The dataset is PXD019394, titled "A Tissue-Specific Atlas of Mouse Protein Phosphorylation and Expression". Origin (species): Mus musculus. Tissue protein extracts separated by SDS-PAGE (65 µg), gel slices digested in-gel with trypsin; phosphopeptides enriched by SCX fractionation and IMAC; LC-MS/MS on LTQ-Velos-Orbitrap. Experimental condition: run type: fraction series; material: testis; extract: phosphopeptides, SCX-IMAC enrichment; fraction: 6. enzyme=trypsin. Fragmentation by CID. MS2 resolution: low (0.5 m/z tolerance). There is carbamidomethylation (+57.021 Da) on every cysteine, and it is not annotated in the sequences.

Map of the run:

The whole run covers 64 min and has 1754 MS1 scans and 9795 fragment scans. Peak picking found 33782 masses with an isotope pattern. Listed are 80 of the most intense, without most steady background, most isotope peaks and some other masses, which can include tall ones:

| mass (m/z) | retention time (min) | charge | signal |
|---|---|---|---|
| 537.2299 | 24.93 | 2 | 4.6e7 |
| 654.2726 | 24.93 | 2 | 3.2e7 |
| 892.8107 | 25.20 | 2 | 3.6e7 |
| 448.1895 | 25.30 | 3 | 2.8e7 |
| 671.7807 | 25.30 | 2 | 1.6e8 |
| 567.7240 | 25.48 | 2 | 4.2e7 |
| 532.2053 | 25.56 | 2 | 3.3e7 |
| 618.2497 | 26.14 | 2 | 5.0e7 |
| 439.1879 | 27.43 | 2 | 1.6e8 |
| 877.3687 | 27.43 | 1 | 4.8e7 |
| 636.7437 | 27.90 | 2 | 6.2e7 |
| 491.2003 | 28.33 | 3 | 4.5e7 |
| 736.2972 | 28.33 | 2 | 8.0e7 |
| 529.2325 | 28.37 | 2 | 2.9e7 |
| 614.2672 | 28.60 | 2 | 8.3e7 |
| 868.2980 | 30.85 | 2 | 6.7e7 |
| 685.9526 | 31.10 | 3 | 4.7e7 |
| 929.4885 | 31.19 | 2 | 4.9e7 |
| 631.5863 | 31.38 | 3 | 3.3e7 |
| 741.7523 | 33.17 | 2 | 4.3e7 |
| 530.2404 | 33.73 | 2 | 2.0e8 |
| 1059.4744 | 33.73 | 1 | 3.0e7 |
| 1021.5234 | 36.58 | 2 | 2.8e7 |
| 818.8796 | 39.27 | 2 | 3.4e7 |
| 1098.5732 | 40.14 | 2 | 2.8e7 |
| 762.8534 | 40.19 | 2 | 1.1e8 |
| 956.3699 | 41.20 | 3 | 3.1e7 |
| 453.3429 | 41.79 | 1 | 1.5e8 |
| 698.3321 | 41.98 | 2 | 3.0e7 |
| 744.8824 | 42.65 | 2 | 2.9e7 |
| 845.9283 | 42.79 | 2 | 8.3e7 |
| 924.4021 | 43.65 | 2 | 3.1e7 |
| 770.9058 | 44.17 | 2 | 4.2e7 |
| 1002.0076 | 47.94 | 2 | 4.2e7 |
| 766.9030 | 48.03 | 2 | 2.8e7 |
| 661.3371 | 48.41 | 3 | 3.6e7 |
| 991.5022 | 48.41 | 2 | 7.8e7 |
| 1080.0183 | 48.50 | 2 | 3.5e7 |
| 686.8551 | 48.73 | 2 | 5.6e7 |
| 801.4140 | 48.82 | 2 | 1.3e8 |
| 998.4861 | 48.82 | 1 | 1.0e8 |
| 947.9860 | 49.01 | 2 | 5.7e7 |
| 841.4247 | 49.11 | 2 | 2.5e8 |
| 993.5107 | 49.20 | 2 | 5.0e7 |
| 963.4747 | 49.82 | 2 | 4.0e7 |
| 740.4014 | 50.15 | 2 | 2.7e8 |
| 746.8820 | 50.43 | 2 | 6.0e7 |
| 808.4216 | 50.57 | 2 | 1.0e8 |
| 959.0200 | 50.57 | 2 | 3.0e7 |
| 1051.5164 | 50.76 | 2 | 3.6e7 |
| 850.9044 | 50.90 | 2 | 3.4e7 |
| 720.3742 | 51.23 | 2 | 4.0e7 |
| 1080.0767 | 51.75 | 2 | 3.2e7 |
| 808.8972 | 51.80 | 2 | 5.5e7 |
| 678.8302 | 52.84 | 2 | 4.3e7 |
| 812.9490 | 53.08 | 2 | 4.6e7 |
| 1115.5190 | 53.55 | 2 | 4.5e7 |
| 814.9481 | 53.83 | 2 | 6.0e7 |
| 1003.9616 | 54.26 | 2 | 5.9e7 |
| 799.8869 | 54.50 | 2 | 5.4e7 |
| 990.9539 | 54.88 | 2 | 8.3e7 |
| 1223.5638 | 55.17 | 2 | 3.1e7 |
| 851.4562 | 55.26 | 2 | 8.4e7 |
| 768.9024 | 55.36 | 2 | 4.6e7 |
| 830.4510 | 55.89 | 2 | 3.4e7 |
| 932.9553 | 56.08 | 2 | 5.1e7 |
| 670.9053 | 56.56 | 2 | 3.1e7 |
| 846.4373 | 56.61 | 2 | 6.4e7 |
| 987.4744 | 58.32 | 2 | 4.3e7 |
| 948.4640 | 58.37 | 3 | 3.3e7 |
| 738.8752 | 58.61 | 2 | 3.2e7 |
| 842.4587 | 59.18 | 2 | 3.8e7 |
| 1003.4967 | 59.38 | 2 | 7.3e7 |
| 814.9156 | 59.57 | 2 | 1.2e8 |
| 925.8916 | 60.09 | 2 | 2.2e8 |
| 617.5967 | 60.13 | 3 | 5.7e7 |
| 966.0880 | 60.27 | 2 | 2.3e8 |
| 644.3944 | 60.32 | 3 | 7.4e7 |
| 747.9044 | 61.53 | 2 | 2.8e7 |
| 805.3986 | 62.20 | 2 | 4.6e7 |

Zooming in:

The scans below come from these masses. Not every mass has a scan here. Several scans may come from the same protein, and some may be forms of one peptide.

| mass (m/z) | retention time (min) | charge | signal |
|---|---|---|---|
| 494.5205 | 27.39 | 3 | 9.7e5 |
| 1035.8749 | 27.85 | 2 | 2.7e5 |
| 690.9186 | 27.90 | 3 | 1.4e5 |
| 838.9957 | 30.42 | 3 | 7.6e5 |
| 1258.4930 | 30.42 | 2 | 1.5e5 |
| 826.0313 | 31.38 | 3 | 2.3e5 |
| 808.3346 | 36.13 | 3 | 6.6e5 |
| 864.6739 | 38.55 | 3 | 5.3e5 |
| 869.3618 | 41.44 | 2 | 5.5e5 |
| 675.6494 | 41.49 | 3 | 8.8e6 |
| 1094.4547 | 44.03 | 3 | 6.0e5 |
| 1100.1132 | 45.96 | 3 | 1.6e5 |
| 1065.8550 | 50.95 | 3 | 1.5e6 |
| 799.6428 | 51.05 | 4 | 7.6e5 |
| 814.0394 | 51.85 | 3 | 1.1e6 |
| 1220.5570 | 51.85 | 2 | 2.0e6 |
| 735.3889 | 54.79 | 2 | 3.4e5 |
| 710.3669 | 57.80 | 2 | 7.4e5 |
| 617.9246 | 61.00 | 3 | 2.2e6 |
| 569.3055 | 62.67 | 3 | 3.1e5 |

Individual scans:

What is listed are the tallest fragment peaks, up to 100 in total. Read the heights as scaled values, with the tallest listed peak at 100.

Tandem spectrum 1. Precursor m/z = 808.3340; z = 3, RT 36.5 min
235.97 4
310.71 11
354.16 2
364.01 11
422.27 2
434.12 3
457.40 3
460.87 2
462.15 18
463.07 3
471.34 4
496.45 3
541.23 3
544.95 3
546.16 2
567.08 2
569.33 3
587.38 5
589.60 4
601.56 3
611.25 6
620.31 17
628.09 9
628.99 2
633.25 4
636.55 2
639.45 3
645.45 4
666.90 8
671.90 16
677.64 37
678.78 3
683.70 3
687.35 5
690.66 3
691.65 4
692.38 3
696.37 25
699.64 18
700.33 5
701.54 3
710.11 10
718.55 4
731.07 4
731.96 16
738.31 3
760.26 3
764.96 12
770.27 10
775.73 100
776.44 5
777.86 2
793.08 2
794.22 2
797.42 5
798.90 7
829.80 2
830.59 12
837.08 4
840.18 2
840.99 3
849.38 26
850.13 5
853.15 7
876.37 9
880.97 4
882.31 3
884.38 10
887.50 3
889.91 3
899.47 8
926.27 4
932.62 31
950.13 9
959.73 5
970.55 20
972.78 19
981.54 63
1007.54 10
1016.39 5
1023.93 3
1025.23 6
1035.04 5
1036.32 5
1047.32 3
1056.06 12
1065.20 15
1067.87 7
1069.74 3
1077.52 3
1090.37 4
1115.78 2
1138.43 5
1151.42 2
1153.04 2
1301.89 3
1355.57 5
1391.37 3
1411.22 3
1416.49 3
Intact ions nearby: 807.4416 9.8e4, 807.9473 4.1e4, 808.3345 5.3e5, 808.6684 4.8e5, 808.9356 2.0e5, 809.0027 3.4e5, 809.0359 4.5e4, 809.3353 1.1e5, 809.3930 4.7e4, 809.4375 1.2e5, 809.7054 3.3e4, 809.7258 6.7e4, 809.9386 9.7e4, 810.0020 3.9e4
Plausible peptides: {"MYS[+79.9663]PS[+79.9663]PSDGPASQQPLPNHPR": "uncertain, 60%", "MYS[+79.9663]PSPS[+79.9663]DGPASQQPLPNHPR": "outside chance, 20%"}
What each peak is (best match): y5^2 at 310.71, b3-98 or b5^2 at 364.01, a3 at 434.12, b3 at 462.15, b3 13C at 463.07, y10^2 at 587.38, y5 at 620.31, b5-98 at 628.09, b5-98 13C at 628.99, y19-98^3 at 677.64, y20^3 at 764.96, parent-98^3 at 775.73, y7 at 830.59, y16^2 at 849.38, y17-98^2 at 884.38, y18-98^2 or y17^2 at 932.62, y18-18^2 or y18-17^2 at 972.78, y18^2 at 981.54, b8 at 1025.23, y19-18^2 at 1056.06, y19^2 at 1065.20

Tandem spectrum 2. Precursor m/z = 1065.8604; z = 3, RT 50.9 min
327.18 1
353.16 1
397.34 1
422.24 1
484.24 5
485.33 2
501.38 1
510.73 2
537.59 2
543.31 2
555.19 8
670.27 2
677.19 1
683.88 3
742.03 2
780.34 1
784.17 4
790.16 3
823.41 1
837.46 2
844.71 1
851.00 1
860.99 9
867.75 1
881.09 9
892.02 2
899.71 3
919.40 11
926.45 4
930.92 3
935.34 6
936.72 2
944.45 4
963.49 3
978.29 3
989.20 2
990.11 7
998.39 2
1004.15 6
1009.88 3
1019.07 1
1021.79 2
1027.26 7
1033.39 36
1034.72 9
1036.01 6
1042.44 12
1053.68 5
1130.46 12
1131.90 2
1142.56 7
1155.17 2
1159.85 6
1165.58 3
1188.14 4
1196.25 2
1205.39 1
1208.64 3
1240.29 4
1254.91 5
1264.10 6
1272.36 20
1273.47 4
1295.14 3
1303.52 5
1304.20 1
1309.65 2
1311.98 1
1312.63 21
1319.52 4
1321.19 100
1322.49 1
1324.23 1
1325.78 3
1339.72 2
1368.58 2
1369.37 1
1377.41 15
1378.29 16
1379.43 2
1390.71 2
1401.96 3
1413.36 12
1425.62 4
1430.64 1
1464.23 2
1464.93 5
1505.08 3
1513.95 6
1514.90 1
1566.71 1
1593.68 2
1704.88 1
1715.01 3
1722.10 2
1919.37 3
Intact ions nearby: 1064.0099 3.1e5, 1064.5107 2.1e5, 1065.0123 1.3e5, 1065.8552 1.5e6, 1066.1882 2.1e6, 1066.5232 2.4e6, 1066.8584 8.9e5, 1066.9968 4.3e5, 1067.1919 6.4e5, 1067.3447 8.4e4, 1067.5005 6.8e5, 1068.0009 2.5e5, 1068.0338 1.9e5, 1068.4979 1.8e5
Plausible peptides: {"APTTALPQGVVMAAS[+79.9663]PGSLHSPQQLAEEATR": "secure, 98%"}
What each peak is: b6 at 555.19, y12^2 at 683.88, b9 at 837.46, y16^2 at 860.99, y25^3 at 881.09, b10-17 at 919.40, y18-98^2 at 930.92, y17^2 at 944.45, b22-98^2 at 1027.26, parent-98^3 at 1033.39, y30^3 at 1042.44, y21^2 at 1130.46, y10 at 1142.56, b24-98^2 at 1155.17, y23-98^2 at 1159.85, y23^2 at 1208.64, y25-98^2 or y24^2 at 1272.36, y25^2 at 1321.19, y26^2 at 1377.41, y27^2 at 1413.36, y30-98^2 at 1513.95

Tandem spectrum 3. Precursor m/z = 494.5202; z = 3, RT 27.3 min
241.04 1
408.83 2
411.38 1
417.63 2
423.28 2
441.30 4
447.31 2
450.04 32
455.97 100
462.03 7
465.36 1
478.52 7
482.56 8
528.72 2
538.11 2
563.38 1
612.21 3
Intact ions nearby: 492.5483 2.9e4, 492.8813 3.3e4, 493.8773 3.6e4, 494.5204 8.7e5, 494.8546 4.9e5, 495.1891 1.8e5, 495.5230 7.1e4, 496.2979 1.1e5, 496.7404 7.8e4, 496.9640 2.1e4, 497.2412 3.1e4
Plausible peptides: {"EES[+79.9663]TS[+79.9663]CTRVPR": "uncertain, 45%", "EES[+79.9663]TSCT[+79.9663]RVPR": "outside chance, 30%", "EES[+79.9663]T[+79.9663]SCTRVPR": "outside chance, 10%"}
What each peak is (best match): parent-98^3 at 462.03, y9^2 at 612.21

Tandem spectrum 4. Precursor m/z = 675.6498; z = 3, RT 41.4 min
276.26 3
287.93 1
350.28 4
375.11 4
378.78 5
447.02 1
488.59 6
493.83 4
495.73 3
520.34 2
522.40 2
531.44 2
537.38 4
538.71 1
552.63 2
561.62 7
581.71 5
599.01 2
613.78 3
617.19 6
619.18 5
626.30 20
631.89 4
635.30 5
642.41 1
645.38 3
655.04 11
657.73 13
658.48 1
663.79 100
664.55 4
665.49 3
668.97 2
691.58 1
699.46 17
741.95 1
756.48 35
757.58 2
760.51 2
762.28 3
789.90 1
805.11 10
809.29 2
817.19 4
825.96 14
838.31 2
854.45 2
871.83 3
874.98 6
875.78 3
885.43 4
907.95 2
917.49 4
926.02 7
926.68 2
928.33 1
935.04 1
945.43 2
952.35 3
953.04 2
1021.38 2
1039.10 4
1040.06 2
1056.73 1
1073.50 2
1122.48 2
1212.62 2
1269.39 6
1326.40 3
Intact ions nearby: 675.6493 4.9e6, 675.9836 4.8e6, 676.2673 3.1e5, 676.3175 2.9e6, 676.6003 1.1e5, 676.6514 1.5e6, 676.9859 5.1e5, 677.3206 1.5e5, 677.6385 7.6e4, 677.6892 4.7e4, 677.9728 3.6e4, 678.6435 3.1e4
Plausible peptides: {"[+43.0058]-AADKDTCFSTEGPNLVTR": "favoured, 80%"}
What each peak is: y2 at 276.26, y6^2 at 350.28, y3 at 375.11, y7^2 at 378.78, y9^2 at 493.83, b9^2 at 520.34, y10^2 at 537.38, b11-18^2 at 626.30, b11^2 at 635.30, b12-18^2 or b12-17^2 at 655.04, b12^2 at 663.79, y6 at 699.46, y7 at 756.48, y7 13C at 757.58, b7 at 805.11, b15^2 at 825.96, y8 at 885.43, b17^2 at 926.02, b8 at 952.35, y10 at 1073.50, b11 at 1269.39, b12 at 1326.40

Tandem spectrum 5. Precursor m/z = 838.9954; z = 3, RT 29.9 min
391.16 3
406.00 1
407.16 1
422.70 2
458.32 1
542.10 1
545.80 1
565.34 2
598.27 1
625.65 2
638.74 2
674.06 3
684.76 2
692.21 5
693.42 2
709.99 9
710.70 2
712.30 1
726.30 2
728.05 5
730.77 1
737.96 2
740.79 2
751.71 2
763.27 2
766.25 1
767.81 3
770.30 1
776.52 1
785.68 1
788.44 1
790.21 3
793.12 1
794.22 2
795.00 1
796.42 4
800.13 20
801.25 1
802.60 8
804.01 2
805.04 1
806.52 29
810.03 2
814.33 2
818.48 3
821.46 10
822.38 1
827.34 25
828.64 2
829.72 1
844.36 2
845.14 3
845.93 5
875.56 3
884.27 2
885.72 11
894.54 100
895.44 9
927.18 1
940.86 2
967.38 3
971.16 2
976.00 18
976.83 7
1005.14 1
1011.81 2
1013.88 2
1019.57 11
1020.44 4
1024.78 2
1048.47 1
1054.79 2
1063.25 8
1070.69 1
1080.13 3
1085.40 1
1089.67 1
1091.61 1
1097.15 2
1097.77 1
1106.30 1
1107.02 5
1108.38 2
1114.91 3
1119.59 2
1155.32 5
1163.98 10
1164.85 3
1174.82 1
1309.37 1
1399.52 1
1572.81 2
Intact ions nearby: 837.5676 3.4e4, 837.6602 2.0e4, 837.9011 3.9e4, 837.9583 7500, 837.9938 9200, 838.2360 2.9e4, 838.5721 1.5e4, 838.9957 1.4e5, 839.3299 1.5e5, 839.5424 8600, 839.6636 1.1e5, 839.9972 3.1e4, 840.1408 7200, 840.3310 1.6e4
Plausible peptides: {"STDSSSYPSPCAS[+79.9663]PS[+79.9663]PPSSGKGSK": "uncertain, 45%", "STDSSSYPS[+79.9663]PCASPS[+79.9663]PPSSGKGSK": "uncertain, 40%", "STDSSSYPS[+79.9663]PCAS[+79.9663]PSPPSSGKGSK": "outside chance, 5%"}
What each peak is (best match): b4 at 391.16, y9^2 at 422.70, y15^2 at 802.60, parent-98^3 at 806.52, b15-18^2 or y9-17 at 827.34, y9 at 844.36, y17-18^2 or y17-17^2 at 885.72, y17^2 at 894.54, y18^2 at 976.00, y19^2 at 1019.57, y20^2 at 1063.25, y22-98^2 at 1114.91, y22^2 at 1163.98

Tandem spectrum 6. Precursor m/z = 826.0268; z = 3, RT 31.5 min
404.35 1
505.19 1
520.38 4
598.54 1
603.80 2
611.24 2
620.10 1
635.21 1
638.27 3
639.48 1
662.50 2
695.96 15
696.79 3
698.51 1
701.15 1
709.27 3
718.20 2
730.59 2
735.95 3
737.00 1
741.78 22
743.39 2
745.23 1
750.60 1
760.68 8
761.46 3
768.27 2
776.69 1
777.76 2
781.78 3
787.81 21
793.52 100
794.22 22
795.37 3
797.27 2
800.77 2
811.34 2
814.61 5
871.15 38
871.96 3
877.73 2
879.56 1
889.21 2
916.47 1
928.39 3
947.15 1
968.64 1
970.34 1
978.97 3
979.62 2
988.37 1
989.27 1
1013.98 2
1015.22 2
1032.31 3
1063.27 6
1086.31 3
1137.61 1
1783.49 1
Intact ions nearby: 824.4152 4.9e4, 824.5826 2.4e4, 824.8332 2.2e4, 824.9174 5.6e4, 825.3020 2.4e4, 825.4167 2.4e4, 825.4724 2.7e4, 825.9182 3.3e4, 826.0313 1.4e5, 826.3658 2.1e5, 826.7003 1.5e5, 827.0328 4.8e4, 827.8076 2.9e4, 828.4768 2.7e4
Plausible peptides: {"SS[+79.9663]PPATDPGPVPSS[+79.9663]PSQEPPTKR": "favoured, 65%", "SS[+79.9663]PPATDPGPVPSSPS[+79.9663]QEPPTKR": "outside chance, 10%", "S[+79.9663]SPPATDPGPVPSS[+79.9663]PSQEPPTKR": "outside chance, 10%"}
What each peak is (best match): y9^2 at 520.38, y12^2 at 695.96, b7-18 at 718.20, y21^3 at 741.78, parent-98^3 at 793.52, y14^2 at 794.22, y16^2 at 871.15, y17^2 at 928.39, y18^2 at 978.97, b11-98 at 988.37, y20^2 at 1063.27, b11 at 1086.31

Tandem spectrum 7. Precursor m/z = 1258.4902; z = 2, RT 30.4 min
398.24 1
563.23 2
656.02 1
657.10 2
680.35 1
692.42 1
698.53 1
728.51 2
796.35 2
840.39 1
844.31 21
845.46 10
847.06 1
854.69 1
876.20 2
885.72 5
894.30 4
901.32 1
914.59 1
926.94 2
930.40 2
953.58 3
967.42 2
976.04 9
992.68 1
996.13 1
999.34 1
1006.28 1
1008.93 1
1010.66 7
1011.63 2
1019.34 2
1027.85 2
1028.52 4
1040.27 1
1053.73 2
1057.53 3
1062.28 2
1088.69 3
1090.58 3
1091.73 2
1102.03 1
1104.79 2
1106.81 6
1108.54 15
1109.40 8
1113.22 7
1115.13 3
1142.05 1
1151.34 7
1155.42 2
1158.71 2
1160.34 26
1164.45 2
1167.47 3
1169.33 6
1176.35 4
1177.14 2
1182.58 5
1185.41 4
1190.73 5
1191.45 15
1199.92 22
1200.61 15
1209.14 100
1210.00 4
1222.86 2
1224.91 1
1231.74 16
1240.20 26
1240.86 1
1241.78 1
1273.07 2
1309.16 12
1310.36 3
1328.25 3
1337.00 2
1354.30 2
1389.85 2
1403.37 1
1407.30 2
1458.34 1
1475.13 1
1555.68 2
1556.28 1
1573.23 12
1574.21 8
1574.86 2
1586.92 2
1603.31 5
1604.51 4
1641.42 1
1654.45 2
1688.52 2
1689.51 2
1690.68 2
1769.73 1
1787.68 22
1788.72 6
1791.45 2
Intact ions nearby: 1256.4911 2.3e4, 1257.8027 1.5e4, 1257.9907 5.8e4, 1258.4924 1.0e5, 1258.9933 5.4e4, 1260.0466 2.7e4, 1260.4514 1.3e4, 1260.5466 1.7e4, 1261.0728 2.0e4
Plausible peptides: {"STDSSSYPSPCAS[+79.9663]PS[+79.9663]PPSSGKGSK with an M+1 precursor": "probable, 90%"}
What each peak is: y6 at 563.23, y9 at 844.31, y9 13C at 845.46, y18^2 at 976.04, y21-98^2 at 1057.53, y11 at 1108.54, y11 13C at 1109.40, y22-98^2 at 1115.13, b11-18 at 1151.34, b11 at 1169.33, parent-98^2 at 1209.14, b12 at 1240.20, b13 at 1407.30, b15-98 at 1573.23, b15-98 13C at 1574.21, y16 at 1690.68, y17 at 1787.68, y17 13C at 1788.72

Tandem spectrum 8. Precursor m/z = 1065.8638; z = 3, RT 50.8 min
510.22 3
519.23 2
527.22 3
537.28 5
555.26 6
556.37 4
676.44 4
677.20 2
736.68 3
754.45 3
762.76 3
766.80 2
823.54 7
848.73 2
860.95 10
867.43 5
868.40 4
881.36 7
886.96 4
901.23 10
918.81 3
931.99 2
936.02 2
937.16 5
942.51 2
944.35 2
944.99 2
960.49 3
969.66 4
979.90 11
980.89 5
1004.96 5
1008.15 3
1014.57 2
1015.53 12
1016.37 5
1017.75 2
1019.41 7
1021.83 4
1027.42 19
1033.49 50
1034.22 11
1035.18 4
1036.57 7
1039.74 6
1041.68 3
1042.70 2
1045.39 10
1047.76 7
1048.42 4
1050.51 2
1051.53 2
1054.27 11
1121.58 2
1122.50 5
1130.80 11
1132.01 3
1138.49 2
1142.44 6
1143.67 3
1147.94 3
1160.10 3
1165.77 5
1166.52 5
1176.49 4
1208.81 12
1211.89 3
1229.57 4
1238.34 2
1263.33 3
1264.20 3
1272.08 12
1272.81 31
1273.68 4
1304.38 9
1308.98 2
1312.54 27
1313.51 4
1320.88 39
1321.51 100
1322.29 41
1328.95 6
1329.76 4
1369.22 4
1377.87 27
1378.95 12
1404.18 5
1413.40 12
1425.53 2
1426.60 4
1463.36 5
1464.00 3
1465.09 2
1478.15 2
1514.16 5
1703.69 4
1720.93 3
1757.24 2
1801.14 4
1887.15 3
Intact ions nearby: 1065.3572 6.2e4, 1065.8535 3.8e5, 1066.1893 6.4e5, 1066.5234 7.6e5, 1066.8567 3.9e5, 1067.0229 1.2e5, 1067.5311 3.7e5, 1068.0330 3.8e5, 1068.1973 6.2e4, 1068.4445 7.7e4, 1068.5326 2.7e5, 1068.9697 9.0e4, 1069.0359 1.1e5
Same precursor as scan 2 and at about the same time. Recurring here: that scan's b6, y10, y16^2, y21^2, y23^2, y25^2, y26^2 and y27^2.
Plausible peptides: {"APTTALPQGVVMAAS[+79.9663]PGSLHSPQQLAEEATR": "probable, 85%", "APTTALPQGVVMAASPGS[+79.9663]LHSPQQLAEEATR": "outside chance, 10%"}
What each peak is (best match): b6-18 at 537.28, b6 at 555.26, y6 at 676.44, y16^2 at 860.95, y18^2 at 979.90, y19^2 at 1015.53, parent-98^3 at 1033.49, y9 at 1045.39, y21^2 at 1130.80, y10 at 1142.44, y23^2 at 1208.81, b25-98^2 at 1211.89, y11 at 1229.57, y25-98^2 at 1272.08, y24^2 at 1272.81, y25-18^2 or y25-17^2 at 1312.54, y25^2 at 1321.51, y26^2 at 1377.87, y27^2 at 1413.40, y16 at 1720.93

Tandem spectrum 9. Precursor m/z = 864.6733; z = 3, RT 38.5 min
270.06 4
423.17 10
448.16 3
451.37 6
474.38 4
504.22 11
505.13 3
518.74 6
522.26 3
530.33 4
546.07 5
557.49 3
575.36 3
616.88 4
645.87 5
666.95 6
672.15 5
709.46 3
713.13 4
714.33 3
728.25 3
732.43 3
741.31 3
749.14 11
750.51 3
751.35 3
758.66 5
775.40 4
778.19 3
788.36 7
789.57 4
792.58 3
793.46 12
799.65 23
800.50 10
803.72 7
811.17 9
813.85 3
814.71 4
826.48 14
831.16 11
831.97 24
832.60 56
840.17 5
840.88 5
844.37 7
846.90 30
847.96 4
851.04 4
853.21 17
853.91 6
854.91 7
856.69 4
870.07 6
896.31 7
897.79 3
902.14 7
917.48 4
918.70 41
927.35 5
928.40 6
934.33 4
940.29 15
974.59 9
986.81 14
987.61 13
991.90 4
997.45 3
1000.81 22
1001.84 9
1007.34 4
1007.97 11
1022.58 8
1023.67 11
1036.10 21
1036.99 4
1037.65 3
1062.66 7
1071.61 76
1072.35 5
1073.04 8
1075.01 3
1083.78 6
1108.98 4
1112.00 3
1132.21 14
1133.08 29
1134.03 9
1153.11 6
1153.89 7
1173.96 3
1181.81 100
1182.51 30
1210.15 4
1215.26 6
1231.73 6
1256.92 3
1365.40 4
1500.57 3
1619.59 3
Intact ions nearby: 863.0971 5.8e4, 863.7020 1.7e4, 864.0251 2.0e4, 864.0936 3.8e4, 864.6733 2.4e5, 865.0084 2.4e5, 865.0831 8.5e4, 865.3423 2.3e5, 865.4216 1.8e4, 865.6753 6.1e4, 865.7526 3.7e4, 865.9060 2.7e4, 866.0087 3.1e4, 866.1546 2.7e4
Plausible peptides: {"TEGYAAFQEDSSGDEAES[+79.9663]PS[+79.9663]KVK": "favoured, 70%", "TEGYAAFQEDS[+79.9663]S[+79.9663]GDEAESPSKVK": "outside chance, 10%", "TEGYAAFQEDS[+79.9663]SGDEAES[+79.9663]PSKVK": "outside chance, 5%", "TEGYAAFQEDSS[+79.9663]GDEAES[+79.9663]PSKVK": "outside chance, 5%"}
What each peak is (best match): b3-18 at 270.06, a4 at 423.17, b4 at 451.37, b5-18 at 504.22, b5-18 13C at 505.13, y9-98^2 at 518.74, b5 at 522.26, y15-98^2 at 813.85, y22^3 at 831.16, parent-98^3 at 831.97, y7 at 934.33, y18-98^2 at 986.81, b9 at 997.45, y17^2 at 1000.81, y19-98^2 at 1022.58, y18^2 at 1036.10, y19^2 at 1071.61, y20^2 at 1153.11, b21^2 at 1173.96, y21^2 at 1181.81

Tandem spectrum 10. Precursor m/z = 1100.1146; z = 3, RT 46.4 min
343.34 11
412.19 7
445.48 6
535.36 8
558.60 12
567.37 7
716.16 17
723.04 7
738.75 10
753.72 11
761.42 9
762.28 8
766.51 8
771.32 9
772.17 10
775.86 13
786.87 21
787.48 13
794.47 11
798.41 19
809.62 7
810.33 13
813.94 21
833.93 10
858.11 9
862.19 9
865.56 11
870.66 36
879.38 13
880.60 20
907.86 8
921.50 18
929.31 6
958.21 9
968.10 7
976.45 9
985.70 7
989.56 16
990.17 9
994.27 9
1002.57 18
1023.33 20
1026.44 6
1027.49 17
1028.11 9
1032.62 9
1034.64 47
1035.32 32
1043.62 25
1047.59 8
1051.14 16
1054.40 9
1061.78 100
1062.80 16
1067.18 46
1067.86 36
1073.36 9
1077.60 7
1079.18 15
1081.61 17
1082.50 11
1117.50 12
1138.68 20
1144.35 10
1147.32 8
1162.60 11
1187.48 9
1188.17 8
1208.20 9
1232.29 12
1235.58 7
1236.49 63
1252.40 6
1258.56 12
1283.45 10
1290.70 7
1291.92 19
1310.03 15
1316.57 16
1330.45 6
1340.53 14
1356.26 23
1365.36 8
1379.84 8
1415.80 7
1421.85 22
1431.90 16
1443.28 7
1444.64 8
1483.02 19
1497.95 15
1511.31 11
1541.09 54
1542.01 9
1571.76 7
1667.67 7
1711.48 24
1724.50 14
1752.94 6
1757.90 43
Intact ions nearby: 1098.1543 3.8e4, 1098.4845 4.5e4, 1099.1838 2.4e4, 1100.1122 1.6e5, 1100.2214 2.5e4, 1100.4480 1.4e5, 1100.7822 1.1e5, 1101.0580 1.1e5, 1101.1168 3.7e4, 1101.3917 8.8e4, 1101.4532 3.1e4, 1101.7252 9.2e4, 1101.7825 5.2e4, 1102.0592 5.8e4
Plausible peptides: {"LASNALQEPSSFRADGIPNDS[+79.9663]S[+79.9663]DSEMEDR": "outside chance, 35%", "LASNALQEPSSFRADGIPNDSS[+79.9663]DS[+79.9663]EMEDR": "outside chance, 30%", "LASNALQEPSSFRADGIPNDS[+79.9663]SDS[+79.9663]EMEDR": "outside chance, 25%"}
What each peak is (best match): y12^2 at 771.32, b15^2 at 794.47, b8-17 at 810.33, b16-18^2 at 813.94, b17-18^2 at 870.66, b17^2 at 879.38, y17^2 at 1027.49, parent-98^3 at 1067.18, y19^2 at 1144.35, y20^2 at 1188.17, y10-98 at 1232.29, y21^2 at 1236.49, y22-98^2 at 1252.40, y10 at 1330.45, y23^2 at 1365.36, y24^2 at 1421.85, y12-98 at 1443.28, y12 at 1541.09, y12 13C at 1542.01, y14 at 1711.48, b17 at 1757.90

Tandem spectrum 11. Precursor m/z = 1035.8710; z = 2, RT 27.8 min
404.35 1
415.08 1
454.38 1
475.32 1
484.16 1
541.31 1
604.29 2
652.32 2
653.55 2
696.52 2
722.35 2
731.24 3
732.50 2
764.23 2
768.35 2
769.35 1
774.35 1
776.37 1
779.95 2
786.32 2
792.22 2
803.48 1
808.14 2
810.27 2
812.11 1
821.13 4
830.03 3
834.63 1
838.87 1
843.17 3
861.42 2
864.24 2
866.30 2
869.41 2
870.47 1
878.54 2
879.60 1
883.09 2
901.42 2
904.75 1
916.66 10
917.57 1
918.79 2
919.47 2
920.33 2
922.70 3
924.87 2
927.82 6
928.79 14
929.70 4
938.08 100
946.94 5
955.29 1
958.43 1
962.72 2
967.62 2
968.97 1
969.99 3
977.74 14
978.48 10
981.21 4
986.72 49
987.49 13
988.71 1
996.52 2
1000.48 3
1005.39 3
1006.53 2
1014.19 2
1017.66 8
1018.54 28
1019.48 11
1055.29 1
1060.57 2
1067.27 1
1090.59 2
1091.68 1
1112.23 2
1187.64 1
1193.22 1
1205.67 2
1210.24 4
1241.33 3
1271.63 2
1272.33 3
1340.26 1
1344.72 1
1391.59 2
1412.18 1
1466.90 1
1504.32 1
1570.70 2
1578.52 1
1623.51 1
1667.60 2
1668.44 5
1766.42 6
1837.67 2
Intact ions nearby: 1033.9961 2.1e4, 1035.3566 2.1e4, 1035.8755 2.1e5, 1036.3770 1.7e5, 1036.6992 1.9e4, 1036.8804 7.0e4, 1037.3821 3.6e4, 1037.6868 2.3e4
Plausible peptides: {"TDDT[+79.9663]S[+79.9663]GEDNDEKEAVASK": "probable, 85%", "T[+79.9663]DDTS[+79.9663]GEDNDEKEAVASK": "outside chance, 10%"}
What each peak is (best match): b4-98 at 415.08, y6 at 604.29, y8 at 861.42, b7 at 866.30, y16^2 at 927.82, b8 at 981.21, parent-98^2 at 986.72, y10 at 1090.59, y10 13C at 1091.68, b10-98 at 1112.23, y11 at 1205.67, b10 at 1210.24, b11-98 at 1241.33, y13 at 1391.59, b14 at 1667.60, b15-98 at 1668.44, b15 at 1766.42

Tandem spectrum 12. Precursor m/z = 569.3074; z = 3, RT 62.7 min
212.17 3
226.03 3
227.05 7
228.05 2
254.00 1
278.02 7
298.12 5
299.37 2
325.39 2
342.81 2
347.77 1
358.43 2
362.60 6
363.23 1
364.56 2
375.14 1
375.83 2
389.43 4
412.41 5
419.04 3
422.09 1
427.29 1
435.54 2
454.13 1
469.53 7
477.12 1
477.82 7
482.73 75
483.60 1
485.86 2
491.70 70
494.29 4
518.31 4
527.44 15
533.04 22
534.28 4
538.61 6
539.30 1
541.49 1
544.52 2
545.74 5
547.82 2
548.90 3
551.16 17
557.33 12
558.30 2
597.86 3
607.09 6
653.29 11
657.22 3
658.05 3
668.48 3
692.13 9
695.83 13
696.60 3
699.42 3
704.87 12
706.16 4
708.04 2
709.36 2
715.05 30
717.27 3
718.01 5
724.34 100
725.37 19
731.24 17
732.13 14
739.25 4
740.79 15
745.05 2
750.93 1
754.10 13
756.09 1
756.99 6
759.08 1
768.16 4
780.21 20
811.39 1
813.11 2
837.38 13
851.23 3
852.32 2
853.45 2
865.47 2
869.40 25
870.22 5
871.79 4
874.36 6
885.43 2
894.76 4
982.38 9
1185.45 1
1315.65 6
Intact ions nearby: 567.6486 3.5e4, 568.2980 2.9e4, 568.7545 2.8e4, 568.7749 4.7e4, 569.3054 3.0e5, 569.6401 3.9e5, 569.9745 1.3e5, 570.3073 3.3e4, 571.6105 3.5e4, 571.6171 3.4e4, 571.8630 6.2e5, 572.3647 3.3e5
Plausible peptides: {"LLAPVNCTIADFLMK": "secure, 99%"}
What each peak is: b2 at 227.05, y2 at 278.02, b3 at 298.12, y6^2 at 362.60, b9-18^2 at 482.73, b9^2 at 491.70, b5 at 494.29, b10-18^2 at 518.31, b10^2 at 527.44, y5 at 653.29, y12-18^2 at 695.83, y12^2 at 704.87, b13^2 at 715.05, y6 at 724.34, y6 13C at 725.37, y13-18^2 at 731.24, y13^2 at 740.79, b14^2 at 780.21, y7 at 837.38, b8 at 869.40, b8 13C at 870.22, b9 at 982.38, b12 at 1315.65

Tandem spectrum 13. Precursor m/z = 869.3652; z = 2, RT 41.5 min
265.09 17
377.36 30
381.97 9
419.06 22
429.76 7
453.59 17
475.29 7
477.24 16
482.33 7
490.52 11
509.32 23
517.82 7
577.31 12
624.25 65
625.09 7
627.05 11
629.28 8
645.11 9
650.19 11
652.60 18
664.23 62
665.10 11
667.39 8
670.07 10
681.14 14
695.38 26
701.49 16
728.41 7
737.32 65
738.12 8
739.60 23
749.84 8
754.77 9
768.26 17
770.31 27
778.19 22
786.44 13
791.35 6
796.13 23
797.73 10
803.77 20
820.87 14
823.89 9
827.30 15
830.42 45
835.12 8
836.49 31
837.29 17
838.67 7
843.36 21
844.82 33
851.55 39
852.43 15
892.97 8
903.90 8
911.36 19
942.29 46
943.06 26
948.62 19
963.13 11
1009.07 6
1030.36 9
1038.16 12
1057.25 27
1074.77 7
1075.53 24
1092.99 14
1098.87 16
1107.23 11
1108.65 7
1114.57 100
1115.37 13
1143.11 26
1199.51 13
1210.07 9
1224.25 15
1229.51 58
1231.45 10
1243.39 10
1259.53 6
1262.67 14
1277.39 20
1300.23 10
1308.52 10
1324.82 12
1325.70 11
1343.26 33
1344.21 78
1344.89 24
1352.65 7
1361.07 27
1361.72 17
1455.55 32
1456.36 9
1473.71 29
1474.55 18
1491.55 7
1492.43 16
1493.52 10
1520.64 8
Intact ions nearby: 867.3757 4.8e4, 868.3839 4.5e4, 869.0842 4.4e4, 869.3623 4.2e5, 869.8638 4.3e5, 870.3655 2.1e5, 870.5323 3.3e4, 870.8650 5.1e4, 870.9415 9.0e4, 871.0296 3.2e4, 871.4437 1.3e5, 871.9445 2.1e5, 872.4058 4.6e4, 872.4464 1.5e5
Plausible peptides: {"TYEDDGDDYSSIMVK": "secure, 99%"}
What each peak is: b2 at 265.09, y3 at 377.36, b4 at 509.32, y5 at 577.31, b5 at 624.25, b5 13C at 625.09, y6 at 664.23, y6 13C at 665.10, b6 at 681.14, y13-18^2 at 728.41, y13^2 at 737.32, b7-18 at 778.19, b7 at 796.13, y7 at 827.30, b8 at 911.36, y8 at 942.29, y9 at 1057.25, y10 at 1114.57, y10 13C at 1115.37, y11 at 1229.51, y12 at 1344.21, y13 at 1473.71, b13 at 1492.43, b13 13C at 1493.52

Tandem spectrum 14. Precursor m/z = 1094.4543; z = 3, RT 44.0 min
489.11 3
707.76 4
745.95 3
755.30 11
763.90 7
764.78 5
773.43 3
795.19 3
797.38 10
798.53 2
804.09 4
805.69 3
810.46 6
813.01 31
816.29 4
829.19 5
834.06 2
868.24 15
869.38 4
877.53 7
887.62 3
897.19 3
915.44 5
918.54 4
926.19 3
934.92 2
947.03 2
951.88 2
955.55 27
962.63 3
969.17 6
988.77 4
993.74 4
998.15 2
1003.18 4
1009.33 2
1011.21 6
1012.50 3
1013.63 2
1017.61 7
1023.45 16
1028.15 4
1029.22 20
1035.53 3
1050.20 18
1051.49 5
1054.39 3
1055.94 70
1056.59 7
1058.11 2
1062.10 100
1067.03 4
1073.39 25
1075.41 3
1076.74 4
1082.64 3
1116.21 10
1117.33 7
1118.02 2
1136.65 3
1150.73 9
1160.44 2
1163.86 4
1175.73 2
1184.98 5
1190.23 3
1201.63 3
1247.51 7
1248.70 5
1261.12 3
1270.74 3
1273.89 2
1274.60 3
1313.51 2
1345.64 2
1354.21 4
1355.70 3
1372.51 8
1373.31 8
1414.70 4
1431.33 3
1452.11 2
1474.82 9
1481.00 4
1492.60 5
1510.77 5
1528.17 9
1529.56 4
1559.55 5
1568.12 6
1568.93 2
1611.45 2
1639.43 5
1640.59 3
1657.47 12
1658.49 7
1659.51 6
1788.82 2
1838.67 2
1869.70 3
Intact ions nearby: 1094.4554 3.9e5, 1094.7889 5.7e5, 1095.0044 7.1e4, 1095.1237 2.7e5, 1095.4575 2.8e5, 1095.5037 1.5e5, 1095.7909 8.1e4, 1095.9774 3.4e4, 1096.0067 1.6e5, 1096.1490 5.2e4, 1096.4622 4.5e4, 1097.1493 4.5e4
Plausible peptides: {"SLGYHS[+79.9663]GAGYSPDGVEPIS[+79.9663]PVSS[+79.9663]PSLTHDK": "uncertain, 40%", "S[+79.9663]LGYHSGAGYSPDGVEPIS[+79.9663]PVSS[+79.9663]PSLTHDK": "outside chance, 25%", "SLGYHSGAGYS[+79.9663]PDGVEPIS[+79.9663]PVSS[+79.9663]PSLTHDK": "outside chance, 10%", "SLGYHS[+79.9663]GAGYSPDGVEPIS[+79.9663]PVS[+79.9663]SPSLTHDK": "outside chance, 5%"}
What each peak is (best match): b8-98 at 755.30, y14-98^2 at 763.90, y7 at 797.38, y7 13C at 798.53, y14^2 at 813.01, y15-18^2 at 868.24, y17^2 at 955.55, y19-98^2 at 1012.50, b20-98^2 at 1017.61, y9 at 1051.49, y20-98^2 at 1055.94, parent-98^3 at 1062.10, b21-98^2 at 1067.03, b10 at 1073.39, b21^2 at 1116.21, b11 at 1160.44, y23-98^2 at 1201.63, y11 at 1247.51, y11 13C at 1248.70, b13-98 at 1274.60, y25-98^2 at 1313.51, b13 at 1372.51, b29^2 at 1568.12, b16 at 1657.47, b16 13C at 1658.49

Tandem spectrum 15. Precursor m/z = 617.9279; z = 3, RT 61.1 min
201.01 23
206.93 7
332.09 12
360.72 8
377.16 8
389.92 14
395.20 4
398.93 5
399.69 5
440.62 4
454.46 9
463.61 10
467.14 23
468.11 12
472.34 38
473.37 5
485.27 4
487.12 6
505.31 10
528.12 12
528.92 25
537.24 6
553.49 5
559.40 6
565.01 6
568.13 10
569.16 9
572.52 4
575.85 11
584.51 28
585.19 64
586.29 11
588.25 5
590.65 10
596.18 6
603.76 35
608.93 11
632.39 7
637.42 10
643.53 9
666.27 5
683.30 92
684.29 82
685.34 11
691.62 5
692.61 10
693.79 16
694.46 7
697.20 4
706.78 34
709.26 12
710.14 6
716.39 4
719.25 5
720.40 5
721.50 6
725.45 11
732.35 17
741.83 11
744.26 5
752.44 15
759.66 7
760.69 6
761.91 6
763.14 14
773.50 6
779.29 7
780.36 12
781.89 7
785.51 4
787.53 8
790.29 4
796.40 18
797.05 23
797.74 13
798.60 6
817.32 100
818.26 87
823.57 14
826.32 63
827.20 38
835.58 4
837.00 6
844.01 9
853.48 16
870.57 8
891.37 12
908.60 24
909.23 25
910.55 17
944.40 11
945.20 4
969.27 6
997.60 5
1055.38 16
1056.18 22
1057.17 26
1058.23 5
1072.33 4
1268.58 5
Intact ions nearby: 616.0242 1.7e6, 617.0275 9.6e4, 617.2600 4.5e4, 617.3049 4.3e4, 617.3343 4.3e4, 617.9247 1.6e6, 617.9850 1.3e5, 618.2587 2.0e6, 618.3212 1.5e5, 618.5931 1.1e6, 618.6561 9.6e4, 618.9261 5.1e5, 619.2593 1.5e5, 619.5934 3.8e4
Plausible peptides: {"TVMDDFAQ[+0.9840]FLDTCCK": "favoured, 80%"}
What each peak is: b2 at 201.01, b3 at 332.09, y3 at 467.14, y7^2 at 472.34, b9^2 at 528.92, y4 at 568.13, b10^2 at 585.19, y5 at 683.30, b6 at 709.26, b6 13C at 710.14, b13^2 at 773.50, y6-17 at 779.29, b7 at 780.36, y6 at 796.40, y13-18^2 at 817.32, y13^2 at 826.32, b14^2 at 853.48, b8 at 909.23, b9 at 1056.18, y8 at 1072.33

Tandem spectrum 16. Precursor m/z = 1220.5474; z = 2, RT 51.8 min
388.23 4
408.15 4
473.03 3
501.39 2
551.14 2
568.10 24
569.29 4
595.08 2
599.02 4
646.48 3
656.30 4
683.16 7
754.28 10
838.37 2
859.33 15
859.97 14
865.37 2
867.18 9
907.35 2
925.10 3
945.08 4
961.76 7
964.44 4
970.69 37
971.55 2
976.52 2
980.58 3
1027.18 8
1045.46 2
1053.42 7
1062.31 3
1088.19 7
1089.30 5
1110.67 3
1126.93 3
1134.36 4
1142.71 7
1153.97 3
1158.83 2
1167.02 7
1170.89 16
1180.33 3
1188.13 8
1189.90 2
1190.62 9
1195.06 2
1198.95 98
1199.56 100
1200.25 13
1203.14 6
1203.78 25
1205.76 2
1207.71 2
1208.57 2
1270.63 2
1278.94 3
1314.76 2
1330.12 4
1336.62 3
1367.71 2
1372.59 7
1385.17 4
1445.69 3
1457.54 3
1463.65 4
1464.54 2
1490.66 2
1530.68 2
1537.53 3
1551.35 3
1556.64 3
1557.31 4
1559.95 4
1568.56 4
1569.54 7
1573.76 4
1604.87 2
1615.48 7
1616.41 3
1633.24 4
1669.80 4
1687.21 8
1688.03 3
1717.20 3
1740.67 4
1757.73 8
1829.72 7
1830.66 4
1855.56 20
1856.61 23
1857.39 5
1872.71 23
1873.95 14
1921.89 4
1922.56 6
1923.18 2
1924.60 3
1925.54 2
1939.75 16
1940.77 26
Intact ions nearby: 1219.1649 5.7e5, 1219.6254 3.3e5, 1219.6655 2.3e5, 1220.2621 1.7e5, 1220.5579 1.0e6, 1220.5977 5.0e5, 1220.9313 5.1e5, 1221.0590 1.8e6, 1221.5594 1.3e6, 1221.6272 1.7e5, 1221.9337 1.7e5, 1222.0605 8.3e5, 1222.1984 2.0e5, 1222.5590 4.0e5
Plausible peptides: {"[+43.0058]-LCAIPNLRENYGELADCCTK": "probable, 85%"}
What each peak is: b3 at 388.23, y3 at 408.15, y4-17 at 551.14, y4 at 568.10, y4 13C at 569.29, y5 at 683.16, y6 at 754.28, y7 at 867.18, b8-17 at 964.44, y16^2 at 970.69, y9 at 1053.42, b10-17 at 1207.71, b13-17 at 1556.64, b13 at 1573.76, y13 at 1615.48, y13 13C at 1616.41, b14-17 at 1669.80, b15-17 at 1740.67, b15 at 1757.73, b16 at 1872.71, y16-18 at 1921.89, y16 at 1939.75

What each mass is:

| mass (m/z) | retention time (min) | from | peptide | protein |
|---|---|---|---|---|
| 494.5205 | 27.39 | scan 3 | EES[+79.9663]TS[+79.9663]CTRVPR (site uncertain) | Mageb4 |
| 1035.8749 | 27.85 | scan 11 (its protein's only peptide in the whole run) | TDDT[+79.9663]S[+79.9663]GEDNDEKEAVASK (site uncertain) | Ncor2 (rests on one peptide) |
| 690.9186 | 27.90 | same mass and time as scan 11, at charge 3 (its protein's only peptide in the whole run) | TDDT[+79.9663]S[+79.9663]GEDNDEKEAVASK (site uncertain) | Ncor2 (rests on one peptide) |
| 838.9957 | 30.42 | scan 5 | STDSSSYPSPCAS[+79.9663]PS[+79.9663]PPSSGKGSK (site uncertain) | Ythdc2 |
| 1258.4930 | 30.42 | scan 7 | STDSSSYPSPCAS[+79.9663]PS[+79.9663]PPSSGKGSK with an M+1 precursor | Ythdc2 |
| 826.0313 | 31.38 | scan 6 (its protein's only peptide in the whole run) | SS[+79.9663]PPATDPGPVPSS[+79.9663]PSQEPPTKR (site uncertain) | Ubxn1 (rests on one peptide) |
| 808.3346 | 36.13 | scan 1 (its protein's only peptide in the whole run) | MYS[+79.9663]PS[+79.9663]PSDGPASQQPLPNHPR (site uncertain) | Sec16a (rests on one peptide) |
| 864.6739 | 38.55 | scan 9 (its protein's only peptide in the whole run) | TEGYAAFQEDSSGDEAES[+79.9663]PS[+79.9663]KVK (site uncertain) | Ralbp1 (rests on one peptide) |
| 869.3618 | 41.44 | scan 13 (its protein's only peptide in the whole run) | TYEDDGDDYSSIMVK | Mtr (rests on one peptide) |
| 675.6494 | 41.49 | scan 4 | [+43.0058]-AADKDTCFSTEGPNLVTR (uncertain) | Alb, if the peptide is right |
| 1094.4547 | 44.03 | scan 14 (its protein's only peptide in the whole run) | SLGYHS[+79.9663]GAGYSPDGVEPIS[+79.9663]PVSS[+79.9663]PSLTHDK (site uncertain) | Ncor2 (rests on one peptide) |
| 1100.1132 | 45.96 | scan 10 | LASNALQEPSSFRADGIPNDS[+79.9663]S[+79.9663]DSEMEDR (site uncertain) | Ythdc2 |
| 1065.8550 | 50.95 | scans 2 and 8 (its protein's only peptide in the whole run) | APTTALPQGVVMAAS[+79.9663]PGSLHSPQQLAEEATR | Crem (rests on one peptide) |
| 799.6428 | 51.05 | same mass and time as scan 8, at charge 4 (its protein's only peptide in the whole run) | APTTALPQGVVMAAS[+79.9663]PGSLHSPQQLAEEATR (site uncertain) | Crem (rests on one peptide) |
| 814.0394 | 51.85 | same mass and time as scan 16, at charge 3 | [+43.0058]-LCAIPNLRENYGELADCCTK | Alb |
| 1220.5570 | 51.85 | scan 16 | [+43.0058]-LCAIPNLRENYGELADCCTK | Alb |
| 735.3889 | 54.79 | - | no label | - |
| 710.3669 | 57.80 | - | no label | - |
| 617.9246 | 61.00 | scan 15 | TVMDDFAQ[+0.9840]FLDTCCK (uncertain) | Alb, if the peptide is right |
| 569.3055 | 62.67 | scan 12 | LLAPVNCTIADFLMK | Ythdc2 |

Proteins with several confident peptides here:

- Scans 5, 7, 10 and 12: 3 peptides of 3'-5' RNA helicase YTHDC2 (Ythdc2, B2RR83). These scans cover residues 797-811, 1084-1112 and 1270-1293 of its 1445 residues.
- Scans 11 and 14: 2 peptides of Nuclear receptor corepressor 2 (Ncor2, Q9WU42). These scans cover residues 546-563 and 1994-2023 of its 2472 residues.